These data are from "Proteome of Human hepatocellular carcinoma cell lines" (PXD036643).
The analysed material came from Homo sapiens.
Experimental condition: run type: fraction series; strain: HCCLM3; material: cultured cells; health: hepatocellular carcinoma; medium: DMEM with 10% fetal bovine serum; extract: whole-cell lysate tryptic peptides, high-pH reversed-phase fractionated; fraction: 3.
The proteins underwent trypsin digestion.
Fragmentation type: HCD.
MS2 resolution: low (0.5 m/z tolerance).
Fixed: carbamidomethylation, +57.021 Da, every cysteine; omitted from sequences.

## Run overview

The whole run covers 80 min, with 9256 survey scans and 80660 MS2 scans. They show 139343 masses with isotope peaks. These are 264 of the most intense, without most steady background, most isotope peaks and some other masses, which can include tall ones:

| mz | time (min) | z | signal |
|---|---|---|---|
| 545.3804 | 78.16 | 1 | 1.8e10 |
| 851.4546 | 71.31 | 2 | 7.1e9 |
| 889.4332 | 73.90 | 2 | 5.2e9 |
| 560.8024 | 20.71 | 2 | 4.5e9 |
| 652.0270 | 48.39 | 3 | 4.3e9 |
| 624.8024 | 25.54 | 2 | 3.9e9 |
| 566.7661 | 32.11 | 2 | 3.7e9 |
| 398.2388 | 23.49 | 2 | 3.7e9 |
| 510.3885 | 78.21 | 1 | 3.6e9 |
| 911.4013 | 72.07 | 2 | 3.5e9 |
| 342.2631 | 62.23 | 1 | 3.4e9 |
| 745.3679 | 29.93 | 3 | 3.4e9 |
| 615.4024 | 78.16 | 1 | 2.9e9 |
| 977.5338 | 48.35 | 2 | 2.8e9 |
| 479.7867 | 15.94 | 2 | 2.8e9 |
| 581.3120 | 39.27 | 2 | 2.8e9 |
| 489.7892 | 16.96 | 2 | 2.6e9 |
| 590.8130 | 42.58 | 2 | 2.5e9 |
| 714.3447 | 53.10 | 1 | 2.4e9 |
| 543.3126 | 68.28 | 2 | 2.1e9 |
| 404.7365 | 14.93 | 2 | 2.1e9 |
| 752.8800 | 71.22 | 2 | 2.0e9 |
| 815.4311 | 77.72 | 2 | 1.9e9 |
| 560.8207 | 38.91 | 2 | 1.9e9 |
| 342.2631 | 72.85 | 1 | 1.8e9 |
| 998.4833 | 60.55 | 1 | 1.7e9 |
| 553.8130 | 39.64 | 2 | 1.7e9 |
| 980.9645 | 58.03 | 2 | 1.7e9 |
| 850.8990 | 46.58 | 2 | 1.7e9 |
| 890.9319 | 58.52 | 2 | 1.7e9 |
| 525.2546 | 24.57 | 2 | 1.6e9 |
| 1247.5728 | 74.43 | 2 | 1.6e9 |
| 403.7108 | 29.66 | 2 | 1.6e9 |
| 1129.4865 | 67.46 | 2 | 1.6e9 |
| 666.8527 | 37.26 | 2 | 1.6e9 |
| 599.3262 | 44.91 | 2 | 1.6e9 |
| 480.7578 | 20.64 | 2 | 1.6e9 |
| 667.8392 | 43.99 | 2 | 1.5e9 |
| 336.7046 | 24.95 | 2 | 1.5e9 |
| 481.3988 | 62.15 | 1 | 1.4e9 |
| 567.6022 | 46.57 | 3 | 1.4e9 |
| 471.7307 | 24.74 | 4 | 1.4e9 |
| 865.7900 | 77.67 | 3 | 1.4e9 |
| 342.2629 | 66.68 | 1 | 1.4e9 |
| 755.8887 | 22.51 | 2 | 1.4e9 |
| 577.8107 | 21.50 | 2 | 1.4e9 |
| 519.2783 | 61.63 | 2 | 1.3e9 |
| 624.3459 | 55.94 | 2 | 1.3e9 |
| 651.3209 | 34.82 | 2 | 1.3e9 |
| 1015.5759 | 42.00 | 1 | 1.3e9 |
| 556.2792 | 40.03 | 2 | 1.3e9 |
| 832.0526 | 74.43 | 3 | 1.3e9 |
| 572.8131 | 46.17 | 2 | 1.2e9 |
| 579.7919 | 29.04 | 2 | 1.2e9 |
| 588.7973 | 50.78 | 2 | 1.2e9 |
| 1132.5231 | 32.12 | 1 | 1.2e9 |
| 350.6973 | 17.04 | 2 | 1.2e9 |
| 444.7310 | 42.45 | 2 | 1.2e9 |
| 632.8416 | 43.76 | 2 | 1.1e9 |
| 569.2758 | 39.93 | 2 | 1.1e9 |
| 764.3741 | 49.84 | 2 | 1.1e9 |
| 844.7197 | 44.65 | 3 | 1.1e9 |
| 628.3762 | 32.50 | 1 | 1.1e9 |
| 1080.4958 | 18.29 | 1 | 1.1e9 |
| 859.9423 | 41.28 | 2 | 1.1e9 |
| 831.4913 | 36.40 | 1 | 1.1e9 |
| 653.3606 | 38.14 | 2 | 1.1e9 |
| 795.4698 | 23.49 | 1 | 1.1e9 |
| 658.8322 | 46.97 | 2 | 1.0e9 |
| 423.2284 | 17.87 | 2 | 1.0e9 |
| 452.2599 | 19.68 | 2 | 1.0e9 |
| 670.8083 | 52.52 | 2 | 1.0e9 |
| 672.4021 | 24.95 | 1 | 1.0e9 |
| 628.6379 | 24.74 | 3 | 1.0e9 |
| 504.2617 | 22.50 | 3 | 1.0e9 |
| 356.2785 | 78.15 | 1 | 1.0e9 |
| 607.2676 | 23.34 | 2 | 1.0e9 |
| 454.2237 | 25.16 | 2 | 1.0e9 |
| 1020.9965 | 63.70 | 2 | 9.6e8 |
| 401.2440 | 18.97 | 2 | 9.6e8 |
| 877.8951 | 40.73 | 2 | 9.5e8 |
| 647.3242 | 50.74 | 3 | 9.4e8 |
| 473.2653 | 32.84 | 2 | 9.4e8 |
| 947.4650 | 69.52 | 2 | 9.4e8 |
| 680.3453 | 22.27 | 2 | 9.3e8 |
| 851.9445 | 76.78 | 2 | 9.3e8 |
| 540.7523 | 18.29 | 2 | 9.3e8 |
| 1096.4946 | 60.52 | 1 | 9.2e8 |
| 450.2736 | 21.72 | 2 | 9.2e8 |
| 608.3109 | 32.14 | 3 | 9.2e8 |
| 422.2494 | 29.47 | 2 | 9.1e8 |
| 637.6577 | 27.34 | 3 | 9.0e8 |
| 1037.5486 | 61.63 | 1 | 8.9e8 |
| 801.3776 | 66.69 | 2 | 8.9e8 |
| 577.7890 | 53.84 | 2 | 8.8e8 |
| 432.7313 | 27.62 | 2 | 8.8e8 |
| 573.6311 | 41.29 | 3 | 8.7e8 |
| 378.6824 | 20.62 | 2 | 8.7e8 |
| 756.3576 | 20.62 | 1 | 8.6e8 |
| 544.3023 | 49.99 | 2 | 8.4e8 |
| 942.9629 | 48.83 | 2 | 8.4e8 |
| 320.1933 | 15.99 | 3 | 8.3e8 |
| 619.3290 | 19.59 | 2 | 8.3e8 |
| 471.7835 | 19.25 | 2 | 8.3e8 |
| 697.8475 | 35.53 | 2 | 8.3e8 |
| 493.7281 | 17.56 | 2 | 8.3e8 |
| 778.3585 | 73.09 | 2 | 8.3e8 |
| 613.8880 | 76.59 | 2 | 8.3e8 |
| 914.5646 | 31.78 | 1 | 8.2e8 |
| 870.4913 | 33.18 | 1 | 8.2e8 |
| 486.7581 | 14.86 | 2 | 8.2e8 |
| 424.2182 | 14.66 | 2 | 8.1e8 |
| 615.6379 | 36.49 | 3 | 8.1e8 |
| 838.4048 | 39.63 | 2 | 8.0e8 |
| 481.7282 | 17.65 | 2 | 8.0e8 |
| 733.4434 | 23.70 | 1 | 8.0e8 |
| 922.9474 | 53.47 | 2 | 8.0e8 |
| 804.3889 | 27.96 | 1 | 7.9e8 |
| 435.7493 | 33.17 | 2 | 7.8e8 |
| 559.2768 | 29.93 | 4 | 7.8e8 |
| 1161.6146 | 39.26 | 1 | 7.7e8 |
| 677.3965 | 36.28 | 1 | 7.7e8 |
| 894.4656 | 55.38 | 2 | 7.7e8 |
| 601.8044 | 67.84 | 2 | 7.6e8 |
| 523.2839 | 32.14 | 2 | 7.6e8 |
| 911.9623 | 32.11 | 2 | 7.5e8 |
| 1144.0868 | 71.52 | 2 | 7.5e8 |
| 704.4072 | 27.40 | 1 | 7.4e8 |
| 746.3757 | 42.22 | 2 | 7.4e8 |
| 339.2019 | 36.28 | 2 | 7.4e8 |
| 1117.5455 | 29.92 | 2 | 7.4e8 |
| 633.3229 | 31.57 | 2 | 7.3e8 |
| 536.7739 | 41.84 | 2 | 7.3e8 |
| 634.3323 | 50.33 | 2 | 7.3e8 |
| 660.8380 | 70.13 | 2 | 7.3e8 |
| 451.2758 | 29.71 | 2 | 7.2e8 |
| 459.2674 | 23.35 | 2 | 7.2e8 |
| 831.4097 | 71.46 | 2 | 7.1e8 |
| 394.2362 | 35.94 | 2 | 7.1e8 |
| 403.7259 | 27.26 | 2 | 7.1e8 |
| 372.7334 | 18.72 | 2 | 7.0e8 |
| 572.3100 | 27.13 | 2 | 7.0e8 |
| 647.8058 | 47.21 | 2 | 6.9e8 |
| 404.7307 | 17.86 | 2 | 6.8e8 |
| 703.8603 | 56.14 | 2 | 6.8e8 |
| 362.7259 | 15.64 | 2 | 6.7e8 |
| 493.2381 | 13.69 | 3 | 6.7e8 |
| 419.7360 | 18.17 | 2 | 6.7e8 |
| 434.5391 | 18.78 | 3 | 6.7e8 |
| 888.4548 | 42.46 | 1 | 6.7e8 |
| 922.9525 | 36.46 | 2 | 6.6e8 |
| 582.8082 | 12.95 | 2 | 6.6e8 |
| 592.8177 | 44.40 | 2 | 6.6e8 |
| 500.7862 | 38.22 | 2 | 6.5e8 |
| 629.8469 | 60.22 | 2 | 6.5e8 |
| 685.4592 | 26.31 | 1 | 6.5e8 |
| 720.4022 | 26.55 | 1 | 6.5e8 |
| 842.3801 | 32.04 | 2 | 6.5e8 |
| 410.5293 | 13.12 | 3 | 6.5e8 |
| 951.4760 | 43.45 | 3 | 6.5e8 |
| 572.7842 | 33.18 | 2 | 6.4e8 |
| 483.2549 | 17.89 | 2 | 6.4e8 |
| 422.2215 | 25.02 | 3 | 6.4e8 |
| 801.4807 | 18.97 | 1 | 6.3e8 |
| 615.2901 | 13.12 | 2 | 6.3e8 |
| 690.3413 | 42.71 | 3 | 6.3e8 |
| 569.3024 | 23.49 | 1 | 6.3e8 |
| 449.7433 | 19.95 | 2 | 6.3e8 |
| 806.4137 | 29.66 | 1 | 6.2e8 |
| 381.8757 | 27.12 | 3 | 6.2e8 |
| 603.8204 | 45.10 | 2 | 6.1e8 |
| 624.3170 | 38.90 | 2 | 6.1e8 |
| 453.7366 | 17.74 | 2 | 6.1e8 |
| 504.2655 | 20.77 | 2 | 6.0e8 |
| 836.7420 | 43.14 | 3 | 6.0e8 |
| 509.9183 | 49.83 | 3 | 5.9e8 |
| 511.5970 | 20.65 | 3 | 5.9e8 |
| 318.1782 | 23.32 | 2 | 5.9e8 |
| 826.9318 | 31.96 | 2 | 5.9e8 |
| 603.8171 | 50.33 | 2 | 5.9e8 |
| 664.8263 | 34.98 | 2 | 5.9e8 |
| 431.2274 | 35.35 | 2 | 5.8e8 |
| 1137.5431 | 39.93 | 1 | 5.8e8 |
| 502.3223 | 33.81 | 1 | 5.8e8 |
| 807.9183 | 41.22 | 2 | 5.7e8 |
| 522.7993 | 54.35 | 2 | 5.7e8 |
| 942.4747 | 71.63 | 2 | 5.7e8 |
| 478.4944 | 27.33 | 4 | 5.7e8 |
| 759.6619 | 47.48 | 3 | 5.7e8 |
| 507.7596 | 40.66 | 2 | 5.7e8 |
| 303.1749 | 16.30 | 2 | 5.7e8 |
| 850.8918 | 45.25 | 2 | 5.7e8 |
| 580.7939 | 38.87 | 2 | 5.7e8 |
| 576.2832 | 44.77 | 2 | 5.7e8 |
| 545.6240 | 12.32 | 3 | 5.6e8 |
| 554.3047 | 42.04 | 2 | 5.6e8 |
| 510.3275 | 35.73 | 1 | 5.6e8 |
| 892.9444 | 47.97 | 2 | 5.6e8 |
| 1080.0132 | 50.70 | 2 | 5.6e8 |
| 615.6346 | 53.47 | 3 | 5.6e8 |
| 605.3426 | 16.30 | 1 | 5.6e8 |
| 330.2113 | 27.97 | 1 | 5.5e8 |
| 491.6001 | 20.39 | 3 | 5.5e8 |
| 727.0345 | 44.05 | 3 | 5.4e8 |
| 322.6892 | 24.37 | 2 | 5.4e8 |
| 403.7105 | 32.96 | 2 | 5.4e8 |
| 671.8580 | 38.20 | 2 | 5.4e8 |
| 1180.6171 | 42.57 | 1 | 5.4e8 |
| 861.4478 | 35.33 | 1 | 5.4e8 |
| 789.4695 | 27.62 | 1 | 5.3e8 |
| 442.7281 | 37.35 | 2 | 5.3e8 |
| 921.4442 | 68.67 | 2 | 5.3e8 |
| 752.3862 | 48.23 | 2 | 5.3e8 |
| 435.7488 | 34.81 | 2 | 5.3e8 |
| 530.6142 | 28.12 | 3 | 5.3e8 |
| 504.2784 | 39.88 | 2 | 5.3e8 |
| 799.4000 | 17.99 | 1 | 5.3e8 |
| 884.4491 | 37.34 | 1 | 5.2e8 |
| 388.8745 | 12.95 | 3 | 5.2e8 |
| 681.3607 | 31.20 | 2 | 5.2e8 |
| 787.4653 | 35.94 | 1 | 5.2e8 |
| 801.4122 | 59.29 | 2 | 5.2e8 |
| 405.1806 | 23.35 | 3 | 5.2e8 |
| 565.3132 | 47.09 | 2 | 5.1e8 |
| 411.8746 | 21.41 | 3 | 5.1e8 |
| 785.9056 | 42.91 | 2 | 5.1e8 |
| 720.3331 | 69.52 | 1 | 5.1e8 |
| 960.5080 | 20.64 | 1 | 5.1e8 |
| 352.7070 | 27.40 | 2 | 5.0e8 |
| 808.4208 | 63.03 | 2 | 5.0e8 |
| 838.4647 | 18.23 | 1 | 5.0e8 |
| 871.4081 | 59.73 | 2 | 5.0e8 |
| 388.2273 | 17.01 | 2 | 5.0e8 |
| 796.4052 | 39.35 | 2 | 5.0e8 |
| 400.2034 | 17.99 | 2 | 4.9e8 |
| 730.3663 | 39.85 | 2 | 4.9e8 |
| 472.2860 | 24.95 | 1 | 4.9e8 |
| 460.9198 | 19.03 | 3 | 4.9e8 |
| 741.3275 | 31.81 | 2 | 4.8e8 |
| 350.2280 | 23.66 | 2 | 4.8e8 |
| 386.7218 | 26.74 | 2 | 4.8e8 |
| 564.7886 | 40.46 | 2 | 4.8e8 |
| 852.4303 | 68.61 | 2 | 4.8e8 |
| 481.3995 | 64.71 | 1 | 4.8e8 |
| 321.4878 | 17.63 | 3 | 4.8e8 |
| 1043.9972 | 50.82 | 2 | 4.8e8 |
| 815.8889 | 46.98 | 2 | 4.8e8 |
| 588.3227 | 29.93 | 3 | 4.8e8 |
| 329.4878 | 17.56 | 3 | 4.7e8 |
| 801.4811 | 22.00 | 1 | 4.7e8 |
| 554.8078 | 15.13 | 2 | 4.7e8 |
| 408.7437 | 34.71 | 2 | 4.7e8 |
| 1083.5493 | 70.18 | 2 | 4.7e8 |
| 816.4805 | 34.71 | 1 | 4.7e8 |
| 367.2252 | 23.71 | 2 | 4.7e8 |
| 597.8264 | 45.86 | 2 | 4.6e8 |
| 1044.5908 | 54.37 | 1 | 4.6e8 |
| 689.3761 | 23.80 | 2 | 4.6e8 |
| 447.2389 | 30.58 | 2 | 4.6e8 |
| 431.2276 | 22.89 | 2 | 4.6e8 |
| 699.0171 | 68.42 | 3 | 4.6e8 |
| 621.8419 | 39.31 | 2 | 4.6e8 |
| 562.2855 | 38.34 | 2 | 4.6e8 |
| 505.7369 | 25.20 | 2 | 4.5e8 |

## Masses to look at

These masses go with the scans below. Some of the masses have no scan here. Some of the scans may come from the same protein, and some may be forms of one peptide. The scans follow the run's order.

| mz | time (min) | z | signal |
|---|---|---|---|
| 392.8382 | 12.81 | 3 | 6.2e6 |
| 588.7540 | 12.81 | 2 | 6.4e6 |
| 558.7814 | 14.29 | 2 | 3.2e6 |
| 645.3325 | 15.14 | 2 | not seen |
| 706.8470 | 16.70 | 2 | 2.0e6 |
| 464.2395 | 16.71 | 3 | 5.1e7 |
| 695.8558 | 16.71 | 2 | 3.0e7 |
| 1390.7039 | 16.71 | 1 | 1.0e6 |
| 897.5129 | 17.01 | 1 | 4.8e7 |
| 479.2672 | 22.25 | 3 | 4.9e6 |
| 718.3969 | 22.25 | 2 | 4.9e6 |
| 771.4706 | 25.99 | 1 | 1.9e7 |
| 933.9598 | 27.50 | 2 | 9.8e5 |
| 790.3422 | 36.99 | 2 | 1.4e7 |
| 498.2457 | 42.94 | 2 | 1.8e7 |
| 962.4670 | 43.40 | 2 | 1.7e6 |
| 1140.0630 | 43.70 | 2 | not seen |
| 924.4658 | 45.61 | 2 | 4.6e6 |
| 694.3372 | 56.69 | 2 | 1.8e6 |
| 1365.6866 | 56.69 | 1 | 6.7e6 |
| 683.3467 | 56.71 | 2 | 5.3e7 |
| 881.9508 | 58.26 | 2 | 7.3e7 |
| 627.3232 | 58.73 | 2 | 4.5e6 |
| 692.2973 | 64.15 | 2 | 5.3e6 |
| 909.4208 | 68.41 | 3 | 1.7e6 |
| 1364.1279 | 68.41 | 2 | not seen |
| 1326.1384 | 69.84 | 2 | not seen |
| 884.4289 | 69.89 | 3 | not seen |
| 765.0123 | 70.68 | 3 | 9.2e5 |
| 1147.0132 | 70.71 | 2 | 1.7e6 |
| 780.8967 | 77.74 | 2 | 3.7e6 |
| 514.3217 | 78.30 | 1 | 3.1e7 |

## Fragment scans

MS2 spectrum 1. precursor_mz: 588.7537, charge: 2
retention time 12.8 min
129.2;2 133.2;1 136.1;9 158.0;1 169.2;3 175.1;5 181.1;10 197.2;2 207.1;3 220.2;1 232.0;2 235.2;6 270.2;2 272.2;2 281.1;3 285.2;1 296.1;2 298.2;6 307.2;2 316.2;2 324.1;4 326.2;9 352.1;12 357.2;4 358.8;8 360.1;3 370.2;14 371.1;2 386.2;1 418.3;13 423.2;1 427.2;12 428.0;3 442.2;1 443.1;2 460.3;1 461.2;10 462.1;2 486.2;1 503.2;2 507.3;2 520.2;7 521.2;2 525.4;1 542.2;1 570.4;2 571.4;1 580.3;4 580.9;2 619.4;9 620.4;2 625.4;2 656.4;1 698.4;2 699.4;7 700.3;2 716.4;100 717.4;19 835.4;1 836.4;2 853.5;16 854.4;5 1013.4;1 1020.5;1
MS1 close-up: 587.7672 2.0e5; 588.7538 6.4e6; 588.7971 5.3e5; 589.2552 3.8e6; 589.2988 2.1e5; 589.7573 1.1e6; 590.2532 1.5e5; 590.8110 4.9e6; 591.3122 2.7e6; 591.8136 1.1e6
Peptide matches:
#1 YCHPVCANR - 99%
Source protein: General transcription factor 3C polypeptide 5 (GTF3C5, Q9Y5Q8)
Assigned peaks:
y(1) 175.1
y(3) 360.1
y(4) 520.2
y(5) 619.4
y(6) 716.4
y(6) 2+ 358.8
y(7) 853.5
y(7) 2+ 427.2
y(8) 2+ 507.3
b(2) 324.1
b(3) 461.2
y(4)-NH3 503.2
y(6)-NH3 699.4
a(2) 296.1
b(3) M+1 462.1
y(4) M+1 521.2
y(5) M+1 620.4
y(6)-NH3 M+1 700.3
y(6) M+1 717.4
y(7) M+1 854.4

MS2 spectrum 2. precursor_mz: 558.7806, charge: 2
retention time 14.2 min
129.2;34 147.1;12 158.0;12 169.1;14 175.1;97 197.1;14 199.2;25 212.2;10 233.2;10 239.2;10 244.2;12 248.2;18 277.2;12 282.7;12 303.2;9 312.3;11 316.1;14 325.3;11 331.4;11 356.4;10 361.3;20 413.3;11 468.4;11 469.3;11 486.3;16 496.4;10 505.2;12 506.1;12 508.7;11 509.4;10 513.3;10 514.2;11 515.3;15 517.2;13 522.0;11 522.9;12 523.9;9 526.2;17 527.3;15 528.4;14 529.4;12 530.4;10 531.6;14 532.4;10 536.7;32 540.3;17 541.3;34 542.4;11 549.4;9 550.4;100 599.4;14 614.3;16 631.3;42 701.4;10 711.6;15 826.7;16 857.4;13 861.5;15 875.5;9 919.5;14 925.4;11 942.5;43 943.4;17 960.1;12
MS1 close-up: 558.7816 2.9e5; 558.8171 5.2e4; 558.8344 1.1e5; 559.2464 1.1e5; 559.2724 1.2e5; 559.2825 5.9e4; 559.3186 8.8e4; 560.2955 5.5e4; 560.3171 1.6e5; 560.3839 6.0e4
Peptide matches:
#1 RVCTNPVDR - 99%
Source protein: General transcription factor 3C polypeptide 5 (GTF3C5, Q9Y5Q8)
Assigned peaks:
y(1) 175.1
y(4) 486.3
y(6) 701.4
y(7) 861.5
b(5) 631.3
b(8) 942.5
b(2)-NH3 239.2
b(5)-NH3 614.3
b(8)-NH3 925.4
a(1) 129.2

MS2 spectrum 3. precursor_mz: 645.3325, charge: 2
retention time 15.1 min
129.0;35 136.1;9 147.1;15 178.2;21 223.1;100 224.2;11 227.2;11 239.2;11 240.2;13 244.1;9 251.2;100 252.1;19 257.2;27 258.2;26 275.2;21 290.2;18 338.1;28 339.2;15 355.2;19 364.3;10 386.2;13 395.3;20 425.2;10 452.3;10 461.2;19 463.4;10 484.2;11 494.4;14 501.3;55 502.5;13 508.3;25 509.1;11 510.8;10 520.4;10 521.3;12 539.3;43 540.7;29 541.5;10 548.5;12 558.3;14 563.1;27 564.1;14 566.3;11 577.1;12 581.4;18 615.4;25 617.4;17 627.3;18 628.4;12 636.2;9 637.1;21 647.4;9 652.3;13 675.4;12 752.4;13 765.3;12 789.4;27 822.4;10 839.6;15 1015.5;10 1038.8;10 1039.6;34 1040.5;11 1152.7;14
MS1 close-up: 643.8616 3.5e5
Peptide matches:
#1 HLSLSHNPEQK - 99%
Source protein: C-1-tetrahydrofolate synthase, cytoplasmic (MTHFD1, P11586)
Assigned peaks:
y(1) 147.1
y(2) 275.2
y(4) 501.3
y(5) 615.4
y(6) 752.4
y(7) 839.6
y(9) 1039.6
y(10) 1152.7
b(2) 251.2
b(3) 338.1
b(6) 675.4
b(7) 789.4
b(9) 1015.5
y(1)-H2O 129.0
y(2)-H2O 257.2
y(4)-NH3 484.2
a(2) 223.1
a(6) 647.4
y(9) 2+ or b(5)-H2O 520.4
y(9) M+1 1040.5

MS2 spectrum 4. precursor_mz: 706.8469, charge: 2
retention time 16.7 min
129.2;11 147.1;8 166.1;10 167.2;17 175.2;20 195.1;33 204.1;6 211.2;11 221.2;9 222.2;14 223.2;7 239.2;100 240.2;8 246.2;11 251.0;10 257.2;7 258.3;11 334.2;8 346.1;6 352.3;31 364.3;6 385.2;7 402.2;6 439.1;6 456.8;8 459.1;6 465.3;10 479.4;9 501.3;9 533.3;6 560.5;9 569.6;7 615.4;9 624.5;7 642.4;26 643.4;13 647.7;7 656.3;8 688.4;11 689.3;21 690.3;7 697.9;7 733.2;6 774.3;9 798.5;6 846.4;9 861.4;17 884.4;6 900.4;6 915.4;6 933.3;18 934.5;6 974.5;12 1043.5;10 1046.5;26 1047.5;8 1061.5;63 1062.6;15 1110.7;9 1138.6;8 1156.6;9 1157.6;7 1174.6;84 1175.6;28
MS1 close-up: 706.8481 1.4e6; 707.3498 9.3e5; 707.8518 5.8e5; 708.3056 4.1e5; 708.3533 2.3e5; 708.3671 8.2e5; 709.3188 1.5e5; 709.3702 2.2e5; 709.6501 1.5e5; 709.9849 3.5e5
Peptide matches: unassigned

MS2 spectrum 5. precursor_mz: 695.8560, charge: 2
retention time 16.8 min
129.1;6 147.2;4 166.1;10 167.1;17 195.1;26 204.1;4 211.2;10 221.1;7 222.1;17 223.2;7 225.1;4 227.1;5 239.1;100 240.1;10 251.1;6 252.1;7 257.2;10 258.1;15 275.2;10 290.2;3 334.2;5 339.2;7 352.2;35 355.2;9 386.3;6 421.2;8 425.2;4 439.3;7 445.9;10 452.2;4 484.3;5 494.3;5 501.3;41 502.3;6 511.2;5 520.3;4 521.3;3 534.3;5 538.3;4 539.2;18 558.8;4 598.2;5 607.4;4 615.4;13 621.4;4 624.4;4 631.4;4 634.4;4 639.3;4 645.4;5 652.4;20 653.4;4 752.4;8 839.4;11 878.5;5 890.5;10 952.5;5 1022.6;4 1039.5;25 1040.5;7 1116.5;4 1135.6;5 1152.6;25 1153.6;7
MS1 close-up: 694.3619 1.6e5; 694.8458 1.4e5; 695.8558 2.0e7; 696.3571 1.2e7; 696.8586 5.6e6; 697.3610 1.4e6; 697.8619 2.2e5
Compared with scan 3, the neutral mass is about 101.05 Da heavier. Shared peaks include scan 3's y(1), y(2), y(4), y(5), y(6), y(7), y(9) and y(10). Moved by the same mass: that scan's b(2) to 352.2 (b(3) here), b(3) to 439.3 (b(4) here), b(7) to 890.5 (b(8) here), b(9) to 1116.5 (b(10) here).
Peptide matches:
#1 THLSLSHNPEQK - 99%
Source protein: C-1-tetrahydrofolate synthase, cytoplasmic (MTHFD1, P11586)
Assigned peaks:
y(1) 147.2
y(2) 275.2
y(4) 501.3
y(5) 615.4
y(6) 752.4
y(7) 839.4
y(8) 952.5
y(9) 1039.5
y(9) 2+ 520.3
y(10) 1152.6
y(11) 2+ 645.4
b(2) 239.1
b(3) 352.2
b(4) 439.3
b(6) 639.3
b(8) 890.5
b(8) 2+ 445.9
b(10) 1116.5
y(1)-H2O 129.1
y(2)-H2O 257.2
y(2)-NH3 258.1
y(3)-H2O 386.3
y(4)-NH3 484.3
y(5)-NH3 598.2
y(9)-NH3 1022.6
y(10)-NH3 1135.6
b(2)-H2O 221.1
b(2)-NH3 222.1
b(3)-H2O 334.2
b(4)-H2O 421.2
b(5)-H2O 534.3
b(6)-H2O 621.4
a(2) 211.2
y(4) M+1 502.3
y(9) M+1 1040.5
y(10) M+1 1153.6

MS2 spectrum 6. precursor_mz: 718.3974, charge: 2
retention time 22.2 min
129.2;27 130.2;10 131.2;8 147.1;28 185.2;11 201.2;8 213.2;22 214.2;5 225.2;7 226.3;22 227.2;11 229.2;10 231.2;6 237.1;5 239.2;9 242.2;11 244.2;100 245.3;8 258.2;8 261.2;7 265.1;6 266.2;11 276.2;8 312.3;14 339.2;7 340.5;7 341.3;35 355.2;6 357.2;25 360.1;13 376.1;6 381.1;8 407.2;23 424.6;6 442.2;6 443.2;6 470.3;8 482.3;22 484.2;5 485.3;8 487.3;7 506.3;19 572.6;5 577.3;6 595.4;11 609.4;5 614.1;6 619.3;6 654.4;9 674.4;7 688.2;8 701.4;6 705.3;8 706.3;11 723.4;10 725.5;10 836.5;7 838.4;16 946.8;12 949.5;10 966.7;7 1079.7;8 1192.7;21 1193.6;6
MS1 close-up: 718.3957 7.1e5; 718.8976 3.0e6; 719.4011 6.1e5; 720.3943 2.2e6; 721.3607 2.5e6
Peptide matches:
#1 LDQLQITHKDPK - 99%
Source protein: Activating signal cointegrator 1 complex subunit 2 (ASCC2, Q9H1I8)
Assigned peaks:
y(1) 147.1
y(2) 244.2
y(4) 487.3
y(6) 725.5
y(7) 838.4
y(9) 1079.7
b(2) 229.2
b(3) 357.2
b(4) 470.3
b(8) 949.5
b(10) 1192.7
y(1)-H2O 129.2
y(2)-H2O 226.3
y(3)-H2O 341.3
y(10)-H2O 2+ 595.4
b(3)-H2O 339.2
a(2) 201.2
a(4) 442.2
b(10) M+1 1193.6

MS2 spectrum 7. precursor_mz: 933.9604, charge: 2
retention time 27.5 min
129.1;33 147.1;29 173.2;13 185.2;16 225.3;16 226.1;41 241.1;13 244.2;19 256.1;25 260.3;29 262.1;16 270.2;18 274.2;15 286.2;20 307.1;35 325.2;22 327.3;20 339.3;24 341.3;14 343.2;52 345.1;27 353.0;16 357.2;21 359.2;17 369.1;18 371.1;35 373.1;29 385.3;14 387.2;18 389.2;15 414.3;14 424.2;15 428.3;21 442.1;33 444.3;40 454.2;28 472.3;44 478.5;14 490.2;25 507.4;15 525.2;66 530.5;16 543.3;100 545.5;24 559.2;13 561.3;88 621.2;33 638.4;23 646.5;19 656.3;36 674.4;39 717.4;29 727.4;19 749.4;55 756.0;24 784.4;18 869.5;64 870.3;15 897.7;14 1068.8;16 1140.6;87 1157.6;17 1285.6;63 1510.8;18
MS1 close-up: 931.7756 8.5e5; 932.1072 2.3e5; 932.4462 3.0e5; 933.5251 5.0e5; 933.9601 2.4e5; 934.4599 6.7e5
Peptide matches:
#1 DKLPQPVQPDPVSHCK, carrying a sodium ion in place of a proton (+21.982 Da) at an undetermined site - 90%
Source protein: Integrin beta-1 (ITGB1, P05556)
Assigned peaks:
y(1) 147.1
y(2) 307.1
y(3) 444.3
y(6) 727.4
y(9) 2+ 545.5
y(11) 1285.6
y(13) 1510.8
y(13) 2+ 756.0
b(2) 244.2
b(3) 357.2
b(4) 454.2
b(10) 1140.6
y(1)-H2O 129.1
b(2)-H2O 226.1
b(3)-H2O 339.3

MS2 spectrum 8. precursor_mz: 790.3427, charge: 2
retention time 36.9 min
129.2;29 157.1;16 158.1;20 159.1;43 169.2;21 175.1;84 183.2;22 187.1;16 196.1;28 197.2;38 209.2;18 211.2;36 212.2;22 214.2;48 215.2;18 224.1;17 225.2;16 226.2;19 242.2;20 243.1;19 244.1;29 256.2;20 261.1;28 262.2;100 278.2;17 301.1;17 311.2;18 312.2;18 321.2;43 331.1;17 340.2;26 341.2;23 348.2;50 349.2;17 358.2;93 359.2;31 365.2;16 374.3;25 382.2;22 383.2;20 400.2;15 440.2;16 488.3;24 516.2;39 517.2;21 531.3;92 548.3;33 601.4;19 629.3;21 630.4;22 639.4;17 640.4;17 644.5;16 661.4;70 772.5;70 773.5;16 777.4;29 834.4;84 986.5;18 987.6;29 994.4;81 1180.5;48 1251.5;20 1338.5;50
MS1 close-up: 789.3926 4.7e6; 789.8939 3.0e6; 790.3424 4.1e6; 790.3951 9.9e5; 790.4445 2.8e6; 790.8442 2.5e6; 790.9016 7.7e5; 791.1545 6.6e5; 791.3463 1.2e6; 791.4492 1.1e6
Peptide matches:
#1 QLSAWCGPSSEDSR - 99%
Source protein: Ribonucleases P/MRP protein subunit POP1 (POP1, Q99575)
Assigned peaks:
y(1) 175.1
y(2) 262.2
y(7) 777.4
y(8) 834.4
y(9) 994.4
y(10) 1180.5
y(11) 1251.5
y(12) 1338.5
b(2) 242.2
b(4) 400.2
b(9) 987.6
y(1)-H2O 157.1
y(1)-NH3 158.1
y(2)-H2O 244.1
y(4)-H2O 488.3
b(2)-H2O 224.1
b(3)-H2O 311.2
b(3)-NH3 312.2
b(4)-H2O 382.2
a(2) 214.2
a(3) 301.1
imm W 159.1

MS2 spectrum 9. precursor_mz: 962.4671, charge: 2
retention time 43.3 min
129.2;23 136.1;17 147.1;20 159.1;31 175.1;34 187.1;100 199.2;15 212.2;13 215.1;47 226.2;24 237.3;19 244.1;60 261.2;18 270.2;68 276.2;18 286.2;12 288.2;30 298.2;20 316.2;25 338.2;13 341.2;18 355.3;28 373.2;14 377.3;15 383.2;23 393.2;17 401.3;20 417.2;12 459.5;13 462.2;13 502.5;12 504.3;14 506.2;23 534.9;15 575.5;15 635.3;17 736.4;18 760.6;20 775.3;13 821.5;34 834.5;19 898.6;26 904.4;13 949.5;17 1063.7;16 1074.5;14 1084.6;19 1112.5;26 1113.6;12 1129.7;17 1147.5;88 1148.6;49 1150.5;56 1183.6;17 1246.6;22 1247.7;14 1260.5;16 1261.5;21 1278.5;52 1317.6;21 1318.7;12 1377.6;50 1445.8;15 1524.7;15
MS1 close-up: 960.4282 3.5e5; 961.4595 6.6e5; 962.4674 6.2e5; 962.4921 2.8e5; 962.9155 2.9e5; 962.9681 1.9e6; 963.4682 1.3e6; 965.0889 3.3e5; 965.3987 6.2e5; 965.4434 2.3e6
Peptide matches:
#1 TITYQAVPSEVPNEEPK + a sodium ion in place of a proton (+21.982 Da) (site open) - 90%
Source protein: Eukaryotic translation initiation factor 2A (EIF2A, Q9BY44)
Assigned peaks:
y(1) 147.1
y(2) 244.1
y(3) 373.2
y(10) 1147.5
y(11) 1246.6
y(12) 1317.6
y(13) 1445.8
b(2) 215.1
b(3) 316.2
b(10) 1112.5
y(1)-H2O 129.2
y(2)-H2O 226.2
y(3)-H2O 355.3
b(3)-H2O 298.2
b(4)-NH3 462.2
a(2) 187.1
a(3) 288.2
a(10) 1084.6
a(11) 1183.6
imm Y 136.1
b(10) M+1 1113.6
y(10) M+1 1148.6
y(11) M+1 1247.7
y(12) M+1 1318.7

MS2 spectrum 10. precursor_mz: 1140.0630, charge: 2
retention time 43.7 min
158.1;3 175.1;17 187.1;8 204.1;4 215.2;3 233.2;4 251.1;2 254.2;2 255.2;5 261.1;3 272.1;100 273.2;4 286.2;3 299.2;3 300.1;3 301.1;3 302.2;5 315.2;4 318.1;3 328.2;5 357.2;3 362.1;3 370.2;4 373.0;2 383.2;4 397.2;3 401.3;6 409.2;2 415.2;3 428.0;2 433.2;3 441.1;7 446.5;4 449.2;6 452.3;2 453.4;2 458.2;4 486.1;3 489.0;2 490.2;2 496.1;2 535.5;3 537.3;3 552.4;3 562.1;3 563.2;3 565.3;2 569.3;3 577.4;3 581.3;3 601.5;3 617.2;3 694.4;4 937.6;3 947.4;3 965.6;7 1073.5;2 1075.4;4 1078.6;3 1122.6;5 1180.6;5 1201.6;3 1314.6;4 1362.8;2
Peptide matches:
#1 TLGEIDAQHIQGVQETATDPR - 90%
Source protein: Isoform 3 of Hyccin (HYCC1, Q9BYI3-3)
Assigned peaks:
y(1) 175.1
y(10) 1073.5
y(10) 2+ 537.3
y(11) 1201.6
y(12) 1314.6
b(2) 215.2
b(4) 401.3
b(9) 965.6
b(10) 1078.6
b(13) 1362.8
y(1)-NH3 158.1
y(3)-NH3 370.2
b(4)-H2O 383.2
b(9)-H2O 947.4
a(2) 187.1
y(2) or b(3) 272.1

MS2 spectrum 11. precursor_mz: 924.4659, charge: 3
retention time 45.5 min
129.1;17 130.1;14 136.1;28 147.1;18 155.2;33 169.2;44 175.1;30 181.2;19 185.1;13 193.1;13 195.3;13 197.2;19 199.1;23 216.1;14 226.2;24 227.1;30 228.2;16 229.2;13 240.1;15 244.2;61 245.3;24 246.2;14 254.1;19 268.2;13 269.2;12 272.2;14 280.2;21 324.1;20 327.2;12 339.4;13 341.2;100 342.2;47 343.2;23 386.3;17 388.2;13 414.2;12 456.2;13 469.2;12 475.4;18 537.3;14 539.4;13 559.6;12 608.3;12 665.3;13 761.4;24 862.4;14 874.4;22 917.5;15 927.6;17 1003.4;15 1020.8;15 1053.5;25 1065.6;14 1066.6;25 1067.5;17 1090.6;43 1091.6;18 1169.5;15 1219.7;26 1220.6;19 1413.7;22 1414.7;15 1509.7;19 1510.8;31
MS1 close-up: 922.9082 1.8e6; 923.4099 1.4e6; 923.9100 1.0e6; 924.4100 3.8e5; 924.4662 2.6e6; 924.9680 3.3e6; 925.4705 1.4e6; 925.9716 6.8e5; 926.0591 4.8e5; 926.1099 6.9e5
Peptide matches: unknown

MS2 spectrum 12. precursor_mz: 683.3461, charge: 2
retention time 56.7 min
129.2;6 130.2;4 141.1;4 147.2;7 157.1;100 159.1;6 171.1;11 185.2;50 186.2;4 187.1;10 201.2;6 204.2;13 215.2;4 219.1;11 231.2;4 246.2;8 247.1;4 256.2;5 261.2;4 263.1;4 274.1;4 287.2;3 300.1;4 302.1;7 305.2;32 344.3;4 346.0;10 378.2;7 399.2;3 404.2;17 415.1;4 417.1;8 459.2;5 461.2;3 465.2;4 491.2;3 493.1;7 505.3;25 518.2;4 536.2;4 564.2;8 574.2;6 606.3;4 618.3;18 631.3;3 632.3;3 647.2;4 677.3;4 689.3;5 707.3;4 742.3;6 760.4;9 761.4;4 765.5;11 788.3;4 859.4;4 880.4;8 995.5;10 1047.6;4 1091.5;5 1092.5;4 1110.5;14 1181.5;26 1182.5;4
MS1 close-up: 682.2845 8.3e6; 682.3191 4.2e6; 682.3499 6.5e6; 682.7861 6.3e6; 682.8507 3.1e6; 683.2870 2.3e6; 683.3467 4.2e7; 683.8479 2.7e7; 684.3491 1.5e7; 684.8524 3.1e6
Peptide matches:
#1 ALADDDFLTVTGK - 99%
Source protein: DNA replication licensing factor MCM4 (MCM4, P33991)
Assigned peaks:
y(1) 147.2
y(2) 204.2
y(3) 305.2
y(4) 404.2
y(5) 505.3
y(6) 618.3
y(7) 765.5
y(8) 880.4
y(9) 995.5
y(10) 1110.5
y(11) 1181.5
b(2) 185.2
b(3) 256.2
y(1)-H2O 129.2
y(2)-NH3 187.1
y(3)-H2O 287.2
a(2) 157.1
y(11) M+1 1182.5

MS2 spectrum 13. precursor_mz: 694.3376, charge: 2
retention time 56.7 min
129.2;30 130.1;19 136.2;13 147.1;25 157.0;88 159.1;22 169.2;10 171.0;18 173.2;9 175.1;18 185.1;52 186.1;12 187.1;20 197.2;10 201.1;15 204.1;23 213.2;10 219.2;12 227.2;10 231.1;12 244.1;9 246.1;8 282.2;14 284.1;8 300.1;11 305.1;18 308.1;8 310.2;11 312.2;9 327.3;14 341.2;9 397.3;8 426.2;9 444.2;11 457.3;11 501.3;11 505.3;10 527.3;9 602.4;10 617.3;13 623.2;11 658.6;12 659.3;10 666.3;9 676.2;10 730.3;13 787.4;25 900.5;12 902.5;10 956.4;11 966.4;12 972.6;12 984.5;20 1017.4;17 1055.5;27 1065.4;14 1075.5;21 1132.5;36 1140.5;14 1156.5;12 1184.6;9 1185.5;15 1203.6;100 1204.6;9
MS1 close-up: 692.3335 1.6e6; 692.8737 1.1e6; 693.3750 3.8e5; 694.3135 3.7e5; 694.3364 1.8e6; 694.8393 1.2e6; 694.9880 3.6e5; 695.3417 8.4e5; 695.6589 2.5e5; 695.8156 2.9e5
Relative to scan 12, this peptide measures about 21.98 Da heavier. The peaks in common include scan 12's b(2), y(1), y(2), y(3) and y(5). Moved by the same mass: scan 12's y(8) to 902.5, y(9) to 1017.4, y(10) to 1132.5, y(11) to 1203.6.
Peptide matches:
#1 ALADDDFLTVTGK and a sodium ion in place of a proton (+21.982 Da), position not fixed by the fragments - 90%
Source protein: DNA replication licensing factor MCM4 (MCM4, P33991)
Assigned peaks:
y(1) 147.1
y(2) 204.1
y(3) 305.1
y(5) 505.3
y(8) 902.5
y(9) 1017.4
y(10) 1132.5
y(11) 1203.6
y(11) 2+ 602.4
b(2) 185.1
b(6) 623.2
b(9) 984.5
b(11) 1184.6
y(1)-H2O 129.2
y(2)-NH3 187.1
y(11)-H2O 1185.5
b(9)-H2O 966.4
b(10)-H2O 1065.4
a(2) 157.0
a(9) 956.4
a(10) 1055.5
y(11) M+1 1204.6

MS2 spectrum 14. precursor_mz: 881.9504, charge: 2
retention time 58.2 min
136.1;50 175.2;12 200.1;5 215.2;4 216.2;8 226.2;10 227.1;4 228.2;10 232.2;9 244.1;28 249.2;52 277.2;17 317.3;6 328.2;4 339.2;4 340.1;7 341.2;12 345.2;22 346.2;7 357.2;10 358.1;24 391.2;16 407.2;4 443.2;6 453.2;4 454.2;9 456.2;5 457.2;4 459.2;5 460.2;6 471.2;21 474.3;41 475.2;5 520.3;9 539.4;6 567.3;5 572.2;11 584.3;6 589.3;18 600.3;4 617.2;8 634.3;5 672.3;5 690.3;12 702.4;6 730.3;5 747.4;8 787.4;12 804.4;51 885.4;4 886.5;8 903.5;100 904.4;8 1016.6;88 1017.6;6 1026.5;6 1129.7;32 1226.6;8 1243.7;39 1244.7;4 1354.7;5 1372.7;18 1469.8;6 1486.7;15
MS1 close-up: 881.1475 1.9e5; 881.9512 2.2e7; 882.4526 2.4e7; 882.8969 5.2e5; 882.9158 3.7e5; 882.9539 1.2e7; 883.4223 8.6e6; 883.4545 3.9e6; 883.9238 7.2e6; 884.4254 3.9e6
Peptide matches:
#1 YINENLIVNTDELGR - 99%
Source protein: T-complex protein 1 subunit alpha (TCP1, P17987)
Assigned peaks:
y(1) 175.2
y(2) 232.2
y(3) 345.2
y(4) 474.3
y(5) 589.3
y(6) 690.3
y(7) 804.4
y(8) 903.5
y(9) 1016.6
y(10) 1129.7
y(11) 1243.7
y(12) 1372.7
y(13) 1486.7
b(2) 277.2
b(3) 391.2
b(4) 520.3
b(5) 634.3
b(6) 747.4
y(2)-NH3 215.2
y(3)-NH3 328.2
y(4)-H2O 456.2
y(5)-NH3 572.2
y(6)-H2O 672.3
y(7)-NH3 787.4
y(8)-H2O 885.4
y(8)-NH3 886.5
y(8)-H2O 2+ 443.2
y(11)-NH3 1226.6
y(12)-H2O 1354.7
y(13)-NH3 1469.8
b(5)-NH3 617.2
b(6)-NH3 730.3
a(2) 249.2
y(4) M+1 475.2
y(8) M+1 904.4
y(9) M+1 1017.6
y(11) M+1 1244.7

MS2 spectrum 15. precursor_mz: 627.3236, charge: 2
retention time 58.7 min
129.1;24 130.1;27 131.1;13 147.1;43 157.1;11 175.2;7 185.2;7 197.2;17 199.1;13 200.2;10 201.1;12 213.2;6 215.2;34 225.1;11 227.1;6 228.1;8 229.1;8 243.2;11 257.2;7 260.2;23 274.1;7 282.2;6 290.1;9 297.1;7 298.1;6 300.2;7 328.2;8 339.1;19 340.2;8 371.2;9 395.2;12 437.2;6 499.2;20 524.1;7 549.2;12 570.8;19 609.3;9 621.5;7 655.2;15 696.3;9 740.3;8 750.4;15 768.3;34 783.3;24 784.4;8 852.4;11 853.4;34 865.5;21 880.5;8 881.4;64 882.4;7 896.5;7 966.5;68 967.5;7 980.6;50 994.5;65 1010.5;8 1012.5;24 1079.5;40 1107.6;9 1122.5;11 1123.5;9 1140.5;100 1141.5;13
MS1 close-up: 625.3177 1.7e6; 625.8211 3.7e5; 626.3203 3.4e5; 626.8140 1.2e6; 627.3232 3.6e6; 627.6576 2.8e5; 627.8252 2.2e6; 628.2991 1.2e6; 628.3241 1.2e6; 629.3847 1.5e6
Peptide matches:
#1 ICDDELILIK plus a sodium ion in place of a proton (+21.982 Da), site not determined - 90%
Source protein: T-complex protein 1 subunit alpha (TCP1, P17987)
Assigned peaks:
y(1) 147.1
y(2) 260.2
y(5) 2+ 300.2
y(6) 750.4
y(7) 865.5
y(8) 980.6
y(9) 1140.5
y(9) 2+ 570.8
b(2) 274.1
b(5) 655.2
b(6) 768.3
b(7) 881.4
b(8) 994.5
b(9) 1107.6
y(1)-H2O 129.1
y(1)-NH3 130.1
y(2)-NH3 243.2
y(9)-H2O 1122.5
b(2)-NH3 257.2
b(3)-H2O 371.2
a(6) 740.3
b(7) M+1 882.4
y(9) M+1 1141.5

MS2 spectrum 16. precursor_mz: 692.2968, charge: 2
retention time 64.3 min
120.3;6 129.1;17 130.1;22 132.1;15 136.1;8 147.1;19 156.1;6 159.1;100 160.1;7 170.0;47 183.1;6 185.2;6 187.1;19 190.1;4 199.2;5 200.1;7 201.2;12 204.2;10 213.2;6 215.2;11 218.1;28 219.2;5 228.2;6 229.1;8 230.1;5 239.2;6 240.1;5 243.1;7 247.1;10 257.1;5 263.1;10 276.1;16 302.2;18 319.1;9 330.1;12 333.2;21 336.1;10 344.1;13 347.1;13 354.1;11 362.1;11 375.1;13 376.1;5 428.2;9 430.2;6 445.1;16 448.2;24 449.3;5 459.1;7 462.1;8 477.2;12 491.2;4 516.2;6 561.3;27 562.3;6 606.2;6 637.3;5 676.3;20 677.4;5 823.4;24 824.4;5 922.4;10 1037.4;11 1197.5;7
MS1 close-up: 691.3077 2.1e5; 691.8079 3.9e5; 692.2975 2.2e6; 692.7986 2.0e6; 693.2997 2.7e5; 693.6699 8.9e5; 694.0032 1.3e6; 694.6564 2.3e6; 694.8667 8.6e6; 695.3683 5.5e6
Peptide matches:
#1 WCDVFDIDDAK - 99%
Source protein: Multiple inositol polyphosphate phosphatase 1 (MINPP1, Q9UNW1)
Assigned peaks:
y(1) 147.1
y(2) 218.1
y(3) 333.2
y(4) 448.2
y(6) 676.3
y(7) 823.4
y(8) 922.4
y(9) 1037.4
y(10) 1197.5
b(2) 347.1
b(3) 462.1
y(1)-H2O 129.1
y(1)-NH3 130.1
y(2)-H2O 200.1
y(2)-NH3 201.2
y(4)-H2O 430.2
b(3)-NH3 445.1
a(2) 319.1
y(5) or b(4) 561.3
y(4) M+1 449.3
y(6) M+1 677.4
y(7) M+1 824.4

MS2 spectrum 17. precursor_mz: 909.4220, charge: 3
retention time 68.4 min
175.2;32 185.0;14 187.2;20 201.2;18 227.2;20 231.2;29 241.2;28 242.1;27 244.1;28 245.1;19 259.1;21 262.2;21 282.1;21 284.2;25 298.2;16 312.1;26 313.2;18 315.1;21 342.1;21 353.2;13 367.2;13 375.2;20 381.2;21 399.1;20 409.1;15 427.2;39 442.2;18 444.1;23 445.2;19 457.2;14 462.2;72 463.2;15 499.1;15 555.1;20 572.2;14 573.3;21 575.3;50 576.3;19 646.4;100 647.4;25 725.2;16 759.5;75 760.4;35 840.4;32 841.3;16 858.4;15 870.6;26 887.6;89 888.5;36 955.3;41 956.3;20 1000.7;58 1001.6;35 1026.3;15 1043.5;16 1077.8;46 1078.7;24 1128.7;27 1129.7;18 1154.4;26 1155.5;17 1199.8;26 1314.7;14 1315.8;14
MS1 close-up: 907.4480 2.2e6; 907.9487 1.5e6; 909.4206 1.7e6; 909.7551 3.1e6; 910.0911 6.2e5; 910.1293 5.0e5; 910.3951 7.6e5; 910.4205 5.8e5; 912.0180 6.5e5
Peptide matches:
#1 EEADQPPSCGPEDDAQLQLALSLSR - 99%
Source protein: Epsin-1 (EPN1, Q9Y6I3)
Assigned peaks:
y(1) 175.2
y(2) 262.2
y(3) 375.2
y(4) 462.2
y(5) 575.3
y(6) 646.4
y(7) 759.5
y(8) 887.6
y(9) 1000.7
y(10) 1128.7
y(11) 1199.8
y(12) 1314.7
y(20) 2+ 1077.8
b(2) 259.1
b(5) 573.3
b(2)-H2O 241.2
b(3)-H2O 312.1
b(4)-H2O 427.2
a(2) 231.2
a(10) 1043.5
y(4) M+1 463.2
y(5) M+1 576.3
y(6) M+1 647.4
y(7) M+1 760.4
y(8) M+1 888.5
y(9) M+1 1001.6
y(10) M+1 1129.7
y(12) M+1 1315.8

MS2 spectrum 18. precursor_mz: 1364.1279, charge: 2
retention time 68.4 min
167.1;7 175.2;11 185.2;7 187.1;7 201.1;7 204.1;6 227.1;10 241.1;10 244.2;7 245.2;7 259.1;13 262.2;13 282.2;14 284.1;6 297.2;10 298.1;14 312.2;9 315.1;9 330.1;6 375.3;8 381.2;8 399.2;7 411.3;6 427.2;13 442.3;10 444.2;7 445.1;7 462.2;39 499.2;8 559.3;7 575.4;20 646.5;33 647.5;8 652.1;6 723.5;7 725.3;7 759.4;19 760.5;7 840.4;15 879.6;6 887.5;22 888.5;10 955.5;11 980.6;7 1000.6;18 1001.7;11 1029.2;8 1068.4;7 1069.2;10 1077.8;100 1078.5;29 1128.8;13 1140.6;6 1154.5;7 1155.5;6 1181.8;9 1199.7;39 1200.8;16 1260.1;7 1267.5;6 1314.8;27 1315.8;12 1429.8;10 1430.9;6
Peptide matches:
#1 EEADQPPSCGPEDDAQLQLALSLSR at M+1 - 95%
#2 EEADQ[Deamidated]PPSCGPEDDAQLQLALSLSR - 5%
The 1 Da shift has two readings: isotope or deamidation.
Source protein: Epsin-1 (EPN1, Q9Y6I3)
Assigned peaks (top candidate):
y(1) 175.2
y(2) 262.2
y(3) 375.3
y(4) 462.2
y(5) 575.4
y(6) 646.5
y(7) 759.4
y(8) 887.5
y(9) 1000.6
y(10) 1128.8
y(11) 1199.7
y(12) 1314.8
y(13) 1429.8
y(18) 2+ 980.6
y(19) 2+ 1029.2
y(20) 2+ 1077.8
b(2) 259.1
b(3) 330.1
y(2)-H2O 244.2
y(4)-H2O 444.2
y(11)-H2O 1181.8
b(2)-H2O 241.1
b(3)-H2O 312.2
b(4)-H2O 427.2
a(11) 1140.6
y(6) M+1 647.5
y(7) M+1 760.5
y(8) M+1 888.5
y(9) M+1 1001.7
y(11) M+1 1200.8
y(12) M+1 1315.8
y(13) M+1 1430.9

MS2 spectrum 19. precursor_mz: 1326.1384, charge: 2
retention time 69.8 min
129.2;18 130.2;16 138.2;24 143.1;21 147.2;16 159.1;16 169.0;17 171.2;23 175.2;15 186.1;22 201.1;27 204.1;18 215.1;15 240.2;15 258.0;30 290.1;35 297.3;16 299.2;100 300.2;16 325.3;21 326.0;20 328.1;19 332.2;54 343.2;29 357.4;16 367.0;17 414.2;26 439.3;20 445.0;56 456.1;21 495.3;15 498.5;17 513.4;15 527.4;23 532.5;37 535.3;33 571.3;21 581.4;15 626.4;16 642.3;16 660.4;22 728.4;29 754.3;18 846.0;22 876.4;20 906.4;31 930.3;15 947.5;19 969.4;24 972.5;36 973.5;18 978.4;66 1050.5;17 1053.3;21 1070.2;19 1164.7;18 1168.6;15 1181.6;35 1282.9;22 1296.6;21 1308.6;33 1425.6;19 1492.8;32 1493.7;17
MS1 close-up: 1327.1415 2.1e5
Peptide matches:
#1 GLQVDLQSDGAAAEDIVASEQSLGQK + a sodium ion in place of a proton (+21.982 Da) (site open) - 90%
Source protein: DNA replication licensing factor MCM4 (MCM4, P33991)
Assigned peaks:
y(1) 147.2
y(3) 332.2
y(4) 445.0
y(5) 532.5
y(6) 660.4
y(8) 876.4
y(9) 947.5
y(12) 1296.6
y(13) 1425.6
y(18) 2+ 906.4
y(21) 2+ 1070.2
b(2) 171.2
b(3) 299.2
b(5) 513.4
b(6) 626.4
b(7) 754.3
b(15) 1492.8
y(1)-H2O 129.2
y(6)-H2O 642.3
b(5)-H2O 495.3
a(2) 143.1
b(15) M+1 1493.7

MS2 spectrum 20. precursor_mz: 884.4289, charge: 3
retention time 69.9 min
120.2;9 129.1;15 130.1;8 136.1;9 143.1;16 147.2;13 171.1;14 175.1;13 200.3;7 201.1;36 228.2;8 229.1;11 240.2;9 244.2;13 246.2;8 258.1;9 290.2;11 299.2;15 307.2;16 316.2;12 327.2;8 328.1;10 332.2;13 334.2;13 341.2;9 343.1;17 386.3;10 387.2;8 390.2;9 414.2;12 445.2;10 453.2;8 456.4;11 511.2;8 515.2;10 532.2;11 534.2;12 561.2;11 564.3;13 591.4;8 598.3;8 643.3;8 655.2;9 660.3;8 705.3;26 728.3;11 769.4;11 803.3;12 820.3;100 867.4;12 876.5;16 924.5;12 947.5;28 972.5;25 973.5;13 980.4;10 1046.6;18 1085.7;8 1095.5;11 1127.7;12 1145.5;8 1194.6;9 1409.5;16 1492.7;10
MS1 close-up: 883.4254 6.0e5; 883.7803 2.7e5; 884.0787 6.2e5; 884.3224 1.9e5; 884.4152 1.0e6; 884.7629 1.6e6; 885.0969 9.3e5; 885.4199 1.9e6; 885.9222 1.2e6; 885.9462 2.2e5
The same neutral mass as scan 19, in a different charge state and at about the same time. Shared peaks include scan 19's b(15), y(1), y(3), y(4), y(5), y(6), y(8) and y(9).
Peptide matches:
#1 GLQVDLQSDGAAAEDIVASEQSLGQK and a sodium ion in place of a proton (+21.982 Da), position not fixed by the fragments - 90%
Source protein: DNA replication licensing factor MCM4 (MCM4, P33991)
Assigned peaks:
y(1) 147.2
y(3) 332.2
y(4) 445.2
y(5) 532.2
y(6) 660.3
y(8) 876.5
y(9) 947.5
y(10) 1046.6
y(16) 2+ 820.3
y(22) 2+ 1127.7
b(2) 171.1
b(3) 299.2
b(15) 1492.7
b(16) 2+ 803.3
y(1)-H2O 129.1
y(5)-NH3 515.2
y(6)-NH3 643.3
a(2) 143.1
a(6) 598.3

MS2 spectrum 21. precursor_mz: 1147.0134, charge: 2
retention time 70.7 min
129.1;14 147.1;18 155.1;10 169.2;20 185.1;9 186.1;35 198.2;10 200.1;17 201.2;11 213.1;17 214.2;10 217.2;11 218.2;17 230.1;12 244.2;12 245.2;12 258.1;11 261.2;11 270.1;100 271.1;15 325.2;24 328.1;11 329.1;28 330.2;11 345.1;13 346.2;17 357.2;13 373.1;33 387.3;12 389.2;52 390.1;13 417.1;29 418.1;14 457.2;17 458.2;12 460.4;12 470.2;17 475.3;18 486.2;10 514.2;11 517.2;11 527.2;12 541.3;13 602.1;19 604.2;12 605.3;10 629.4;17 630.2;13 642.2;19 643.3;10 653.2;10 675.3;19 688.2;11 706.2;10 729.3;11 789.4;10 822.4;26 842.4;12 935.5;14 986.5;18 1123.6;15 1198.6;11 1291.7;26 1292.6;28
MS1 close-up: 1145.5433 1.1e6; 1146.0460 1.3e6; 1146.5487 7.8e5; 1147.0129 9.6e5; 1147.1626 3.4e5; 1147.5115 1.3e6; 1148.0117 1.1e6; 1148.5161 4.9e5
Peptide matches:
#1 NVPGDFPDCPAGMLFAEEQAK - 99%
Source protein: Ribonucleases P/MRP protein subunit POP1 (POP1, Q99575)
Assigned peaks:
y(1) 147.1
y(2) 218.2
y(3) 346.2
y(4) 475.3
y(5) 604.2
y(6) 675.3
y(7) 822.4
y(8) 935.5
y(10) 1123.6
y(12) 1291.7
b(2) 214.2
b(6) 630.2
b(8) 842.4
y(1)-H2O 129.1
y(2)-H2O 200.1
y(3)-H2O 328.1
y(3)-NH3 329.1
a(2) 186.1

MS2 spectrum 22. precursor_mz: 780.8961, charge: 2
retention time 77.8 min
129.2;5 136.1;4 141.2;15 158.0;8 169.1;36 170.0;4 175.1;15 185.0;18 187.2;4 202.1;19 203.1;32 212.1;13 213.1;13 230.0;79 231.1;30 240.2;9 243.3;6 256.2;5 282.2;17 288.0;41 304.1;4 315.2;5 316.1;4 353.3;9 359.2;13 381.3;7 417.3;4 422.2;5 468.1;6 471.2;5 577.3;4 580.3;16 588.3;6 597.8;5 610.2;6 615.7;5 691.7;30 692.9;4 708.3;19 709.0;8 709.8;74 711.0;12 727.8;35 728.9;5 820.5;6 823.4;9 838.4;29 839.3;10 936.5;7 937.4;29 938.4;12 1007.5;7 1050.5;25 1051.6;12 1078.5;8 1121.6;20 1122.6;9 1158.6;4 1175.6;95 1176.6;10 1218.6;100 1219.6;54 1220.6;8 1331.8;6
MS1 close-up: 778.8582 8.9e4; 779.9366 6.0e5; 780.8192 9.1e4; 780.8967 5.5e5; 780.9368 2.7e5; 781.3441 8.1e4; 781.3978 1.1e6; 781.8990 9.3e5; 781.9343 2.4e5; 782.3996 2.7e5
Peptide matches:
#1 DNIPALVEEYLER - 99%
Source protein: Activating signal cointegrator 1 complex subunit 2 (ASCC2, Q9H1I8)
Assigned peaks:
y(1) 175.1
y(2) 304.1
y(3) 417.3
y(4) 580.3
y(6) 838.4
y(7) 937.4
y(8) 1050.5
y(9) 1121.6
y(10) 1218.6
y(11) 1331.8
b(2) 230.0
y(1)-NH3 158.0
y(6)-H2O 820.5
b(2)-H2O 212.1
b(4)-H2O 422.2
a(2) 202.1
a(3) 315.2
imm Y 136.1
y(6) M+1 839.3
y(7) M+1 938.4
y(8) M+1 1051.6
y(9) M+1 1122.6
y(10) M+1 1219.6

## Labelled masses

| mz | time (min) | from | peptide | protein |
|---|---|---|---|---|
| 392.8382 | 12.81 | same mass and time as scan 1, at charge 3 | YCHPVCANR | GTF3C5 |
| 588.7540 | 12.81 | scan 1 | YCHPVCANR | GTF3C5 |
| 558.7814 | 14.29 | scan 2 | RVCTNPVDR | GTF3C5 |
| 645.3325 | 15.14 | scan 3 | HLSLSHNPEQK | MTHFD1 |
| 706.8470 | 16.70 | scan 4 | not assigned | - |
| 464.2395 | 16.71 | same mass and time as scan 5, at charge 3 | THLSLSHNPEQK | MTHFD1 |
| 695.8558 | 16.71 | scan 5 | THLSLSHNPEQK | MTHFD1 |
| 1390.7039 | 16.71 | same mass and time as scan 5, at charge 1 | THLSLSHNPEQK | MTHFD1 |
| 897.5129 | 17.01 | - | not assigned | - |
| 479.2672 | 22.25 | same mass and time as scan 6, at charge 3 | LDQLQITHKDPK | ASCC2 |
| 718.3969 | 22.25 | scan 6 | LDQLQITHKDPK | ASCC2 |
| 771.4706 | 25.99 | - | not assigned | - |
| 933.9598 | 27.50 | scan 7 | DKLPQPVQPDPVSHCK with a sodium ion in place of a proton (+21.982 Da); the site is not settled | ITGB1 |
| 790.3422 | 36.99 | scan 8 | QLSAWCGPSSEDSR | POP1 |
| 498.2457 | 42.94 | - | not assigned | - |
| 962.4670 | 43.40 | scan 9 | TITYQAVPSEVPNEEPK with a sodium ion in place of a proton (+21.982 Da); the site is not settled | EIF2A |
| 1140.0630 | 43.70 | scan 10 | TLGEIDAQHIQGVQETATDPR | HYCC1 |
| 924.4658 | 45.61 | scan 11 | not assigned | - |
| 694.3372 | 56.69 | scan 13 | ALADDDFLTVTGK + a sodium ion in place of a proton (+21.982 Da) (site open) | MCM4 |
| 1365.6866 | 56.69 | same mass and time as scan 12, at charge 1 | ALADDDFLTVTGK | MCM4 |
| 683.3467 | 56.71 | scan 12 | ALADDDFLTVTGK | MCM4 |
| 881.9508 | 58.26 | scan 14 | YINENLIVNTDELGR | TCP1 |
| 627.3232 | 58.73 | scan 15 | ICDDELILIK and a sodium ion in place of a proton (+21.982 Da), position not fixed by the fragments | TCP1 |
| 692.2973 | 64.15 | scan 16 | WCDVFDIDDAK | MINPP1 |
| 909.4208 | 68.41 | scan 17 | EEADQPPSCGPEDDAQLQLALSLSR | EPN1 |
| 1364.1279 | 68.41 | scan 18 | EEADQPPSCGPEDDAQLQLALSLSR at M+1 | EPN1 |
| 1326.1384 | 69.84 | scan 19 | GLQVDLQSDGAAAEDIVASEQSLGQK and a sodium ion in place of a proton (+21.982 Da), position not fixed by the fragments | MCM4 |
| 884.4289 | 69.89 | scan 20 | GLQVDLQSDGAAAEDIVASEQSLGQK, carrying a sodium ion in place of a proton (+21.982 Da) at an undetermined site | MCM4 |
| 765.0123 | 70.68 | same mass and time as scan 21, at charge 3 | NVPGDFPDCPAGMLFAEEQAK | POP1 |
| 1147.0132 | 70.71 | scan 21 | NVPGDFPDCPAGMLFAEEQAK | POP1 |
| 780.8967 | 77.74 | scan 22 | DNIPALVEEYLER | ASCC2 |
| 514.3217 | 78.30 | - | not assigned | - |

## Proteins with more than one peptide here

- Scans 1 and 2: 2 peptides of General transcription factor 3C polypeptide 5 (GTF3C5, Q9Y5Q8). These scans cover residues 70-78 and 240-248 of its 519 residues.
- Scans 3 and 5: 2 peptides of C-1-tetrahydrofolate synthase, cytoplasmic (MTHFD1, P11586). These scans cover residues 867-878 of its 935 residues.
- Scans 6 and 22: 2 peptides of Activating signal cointegrator 1 complex subunit 2 (ASCC2, Q9H1I8). These scans cover residues 6-17 and 46-58 of its 757 residues.
- Scans 8 and 21: 2 peptides of Ribonucleases P/MRP protein subunit POP1 (POP1, Q99575). These scans cover residues 658-678 and 814-827 of its 1024 residues.
- Scans 12, 13, 19 and 20: 2 peptides of DNA replication licensing factor MCM4 (MCM4, P33991). These scans cover residues 124-149 and 846-858 of its 863 residues.
- Scans 14 and 15: 2 peptides of T-complex protein 1 subunit alpha (TCP1, P17987). These scans cover residues 131-145 and 356-365 of its 556 residues.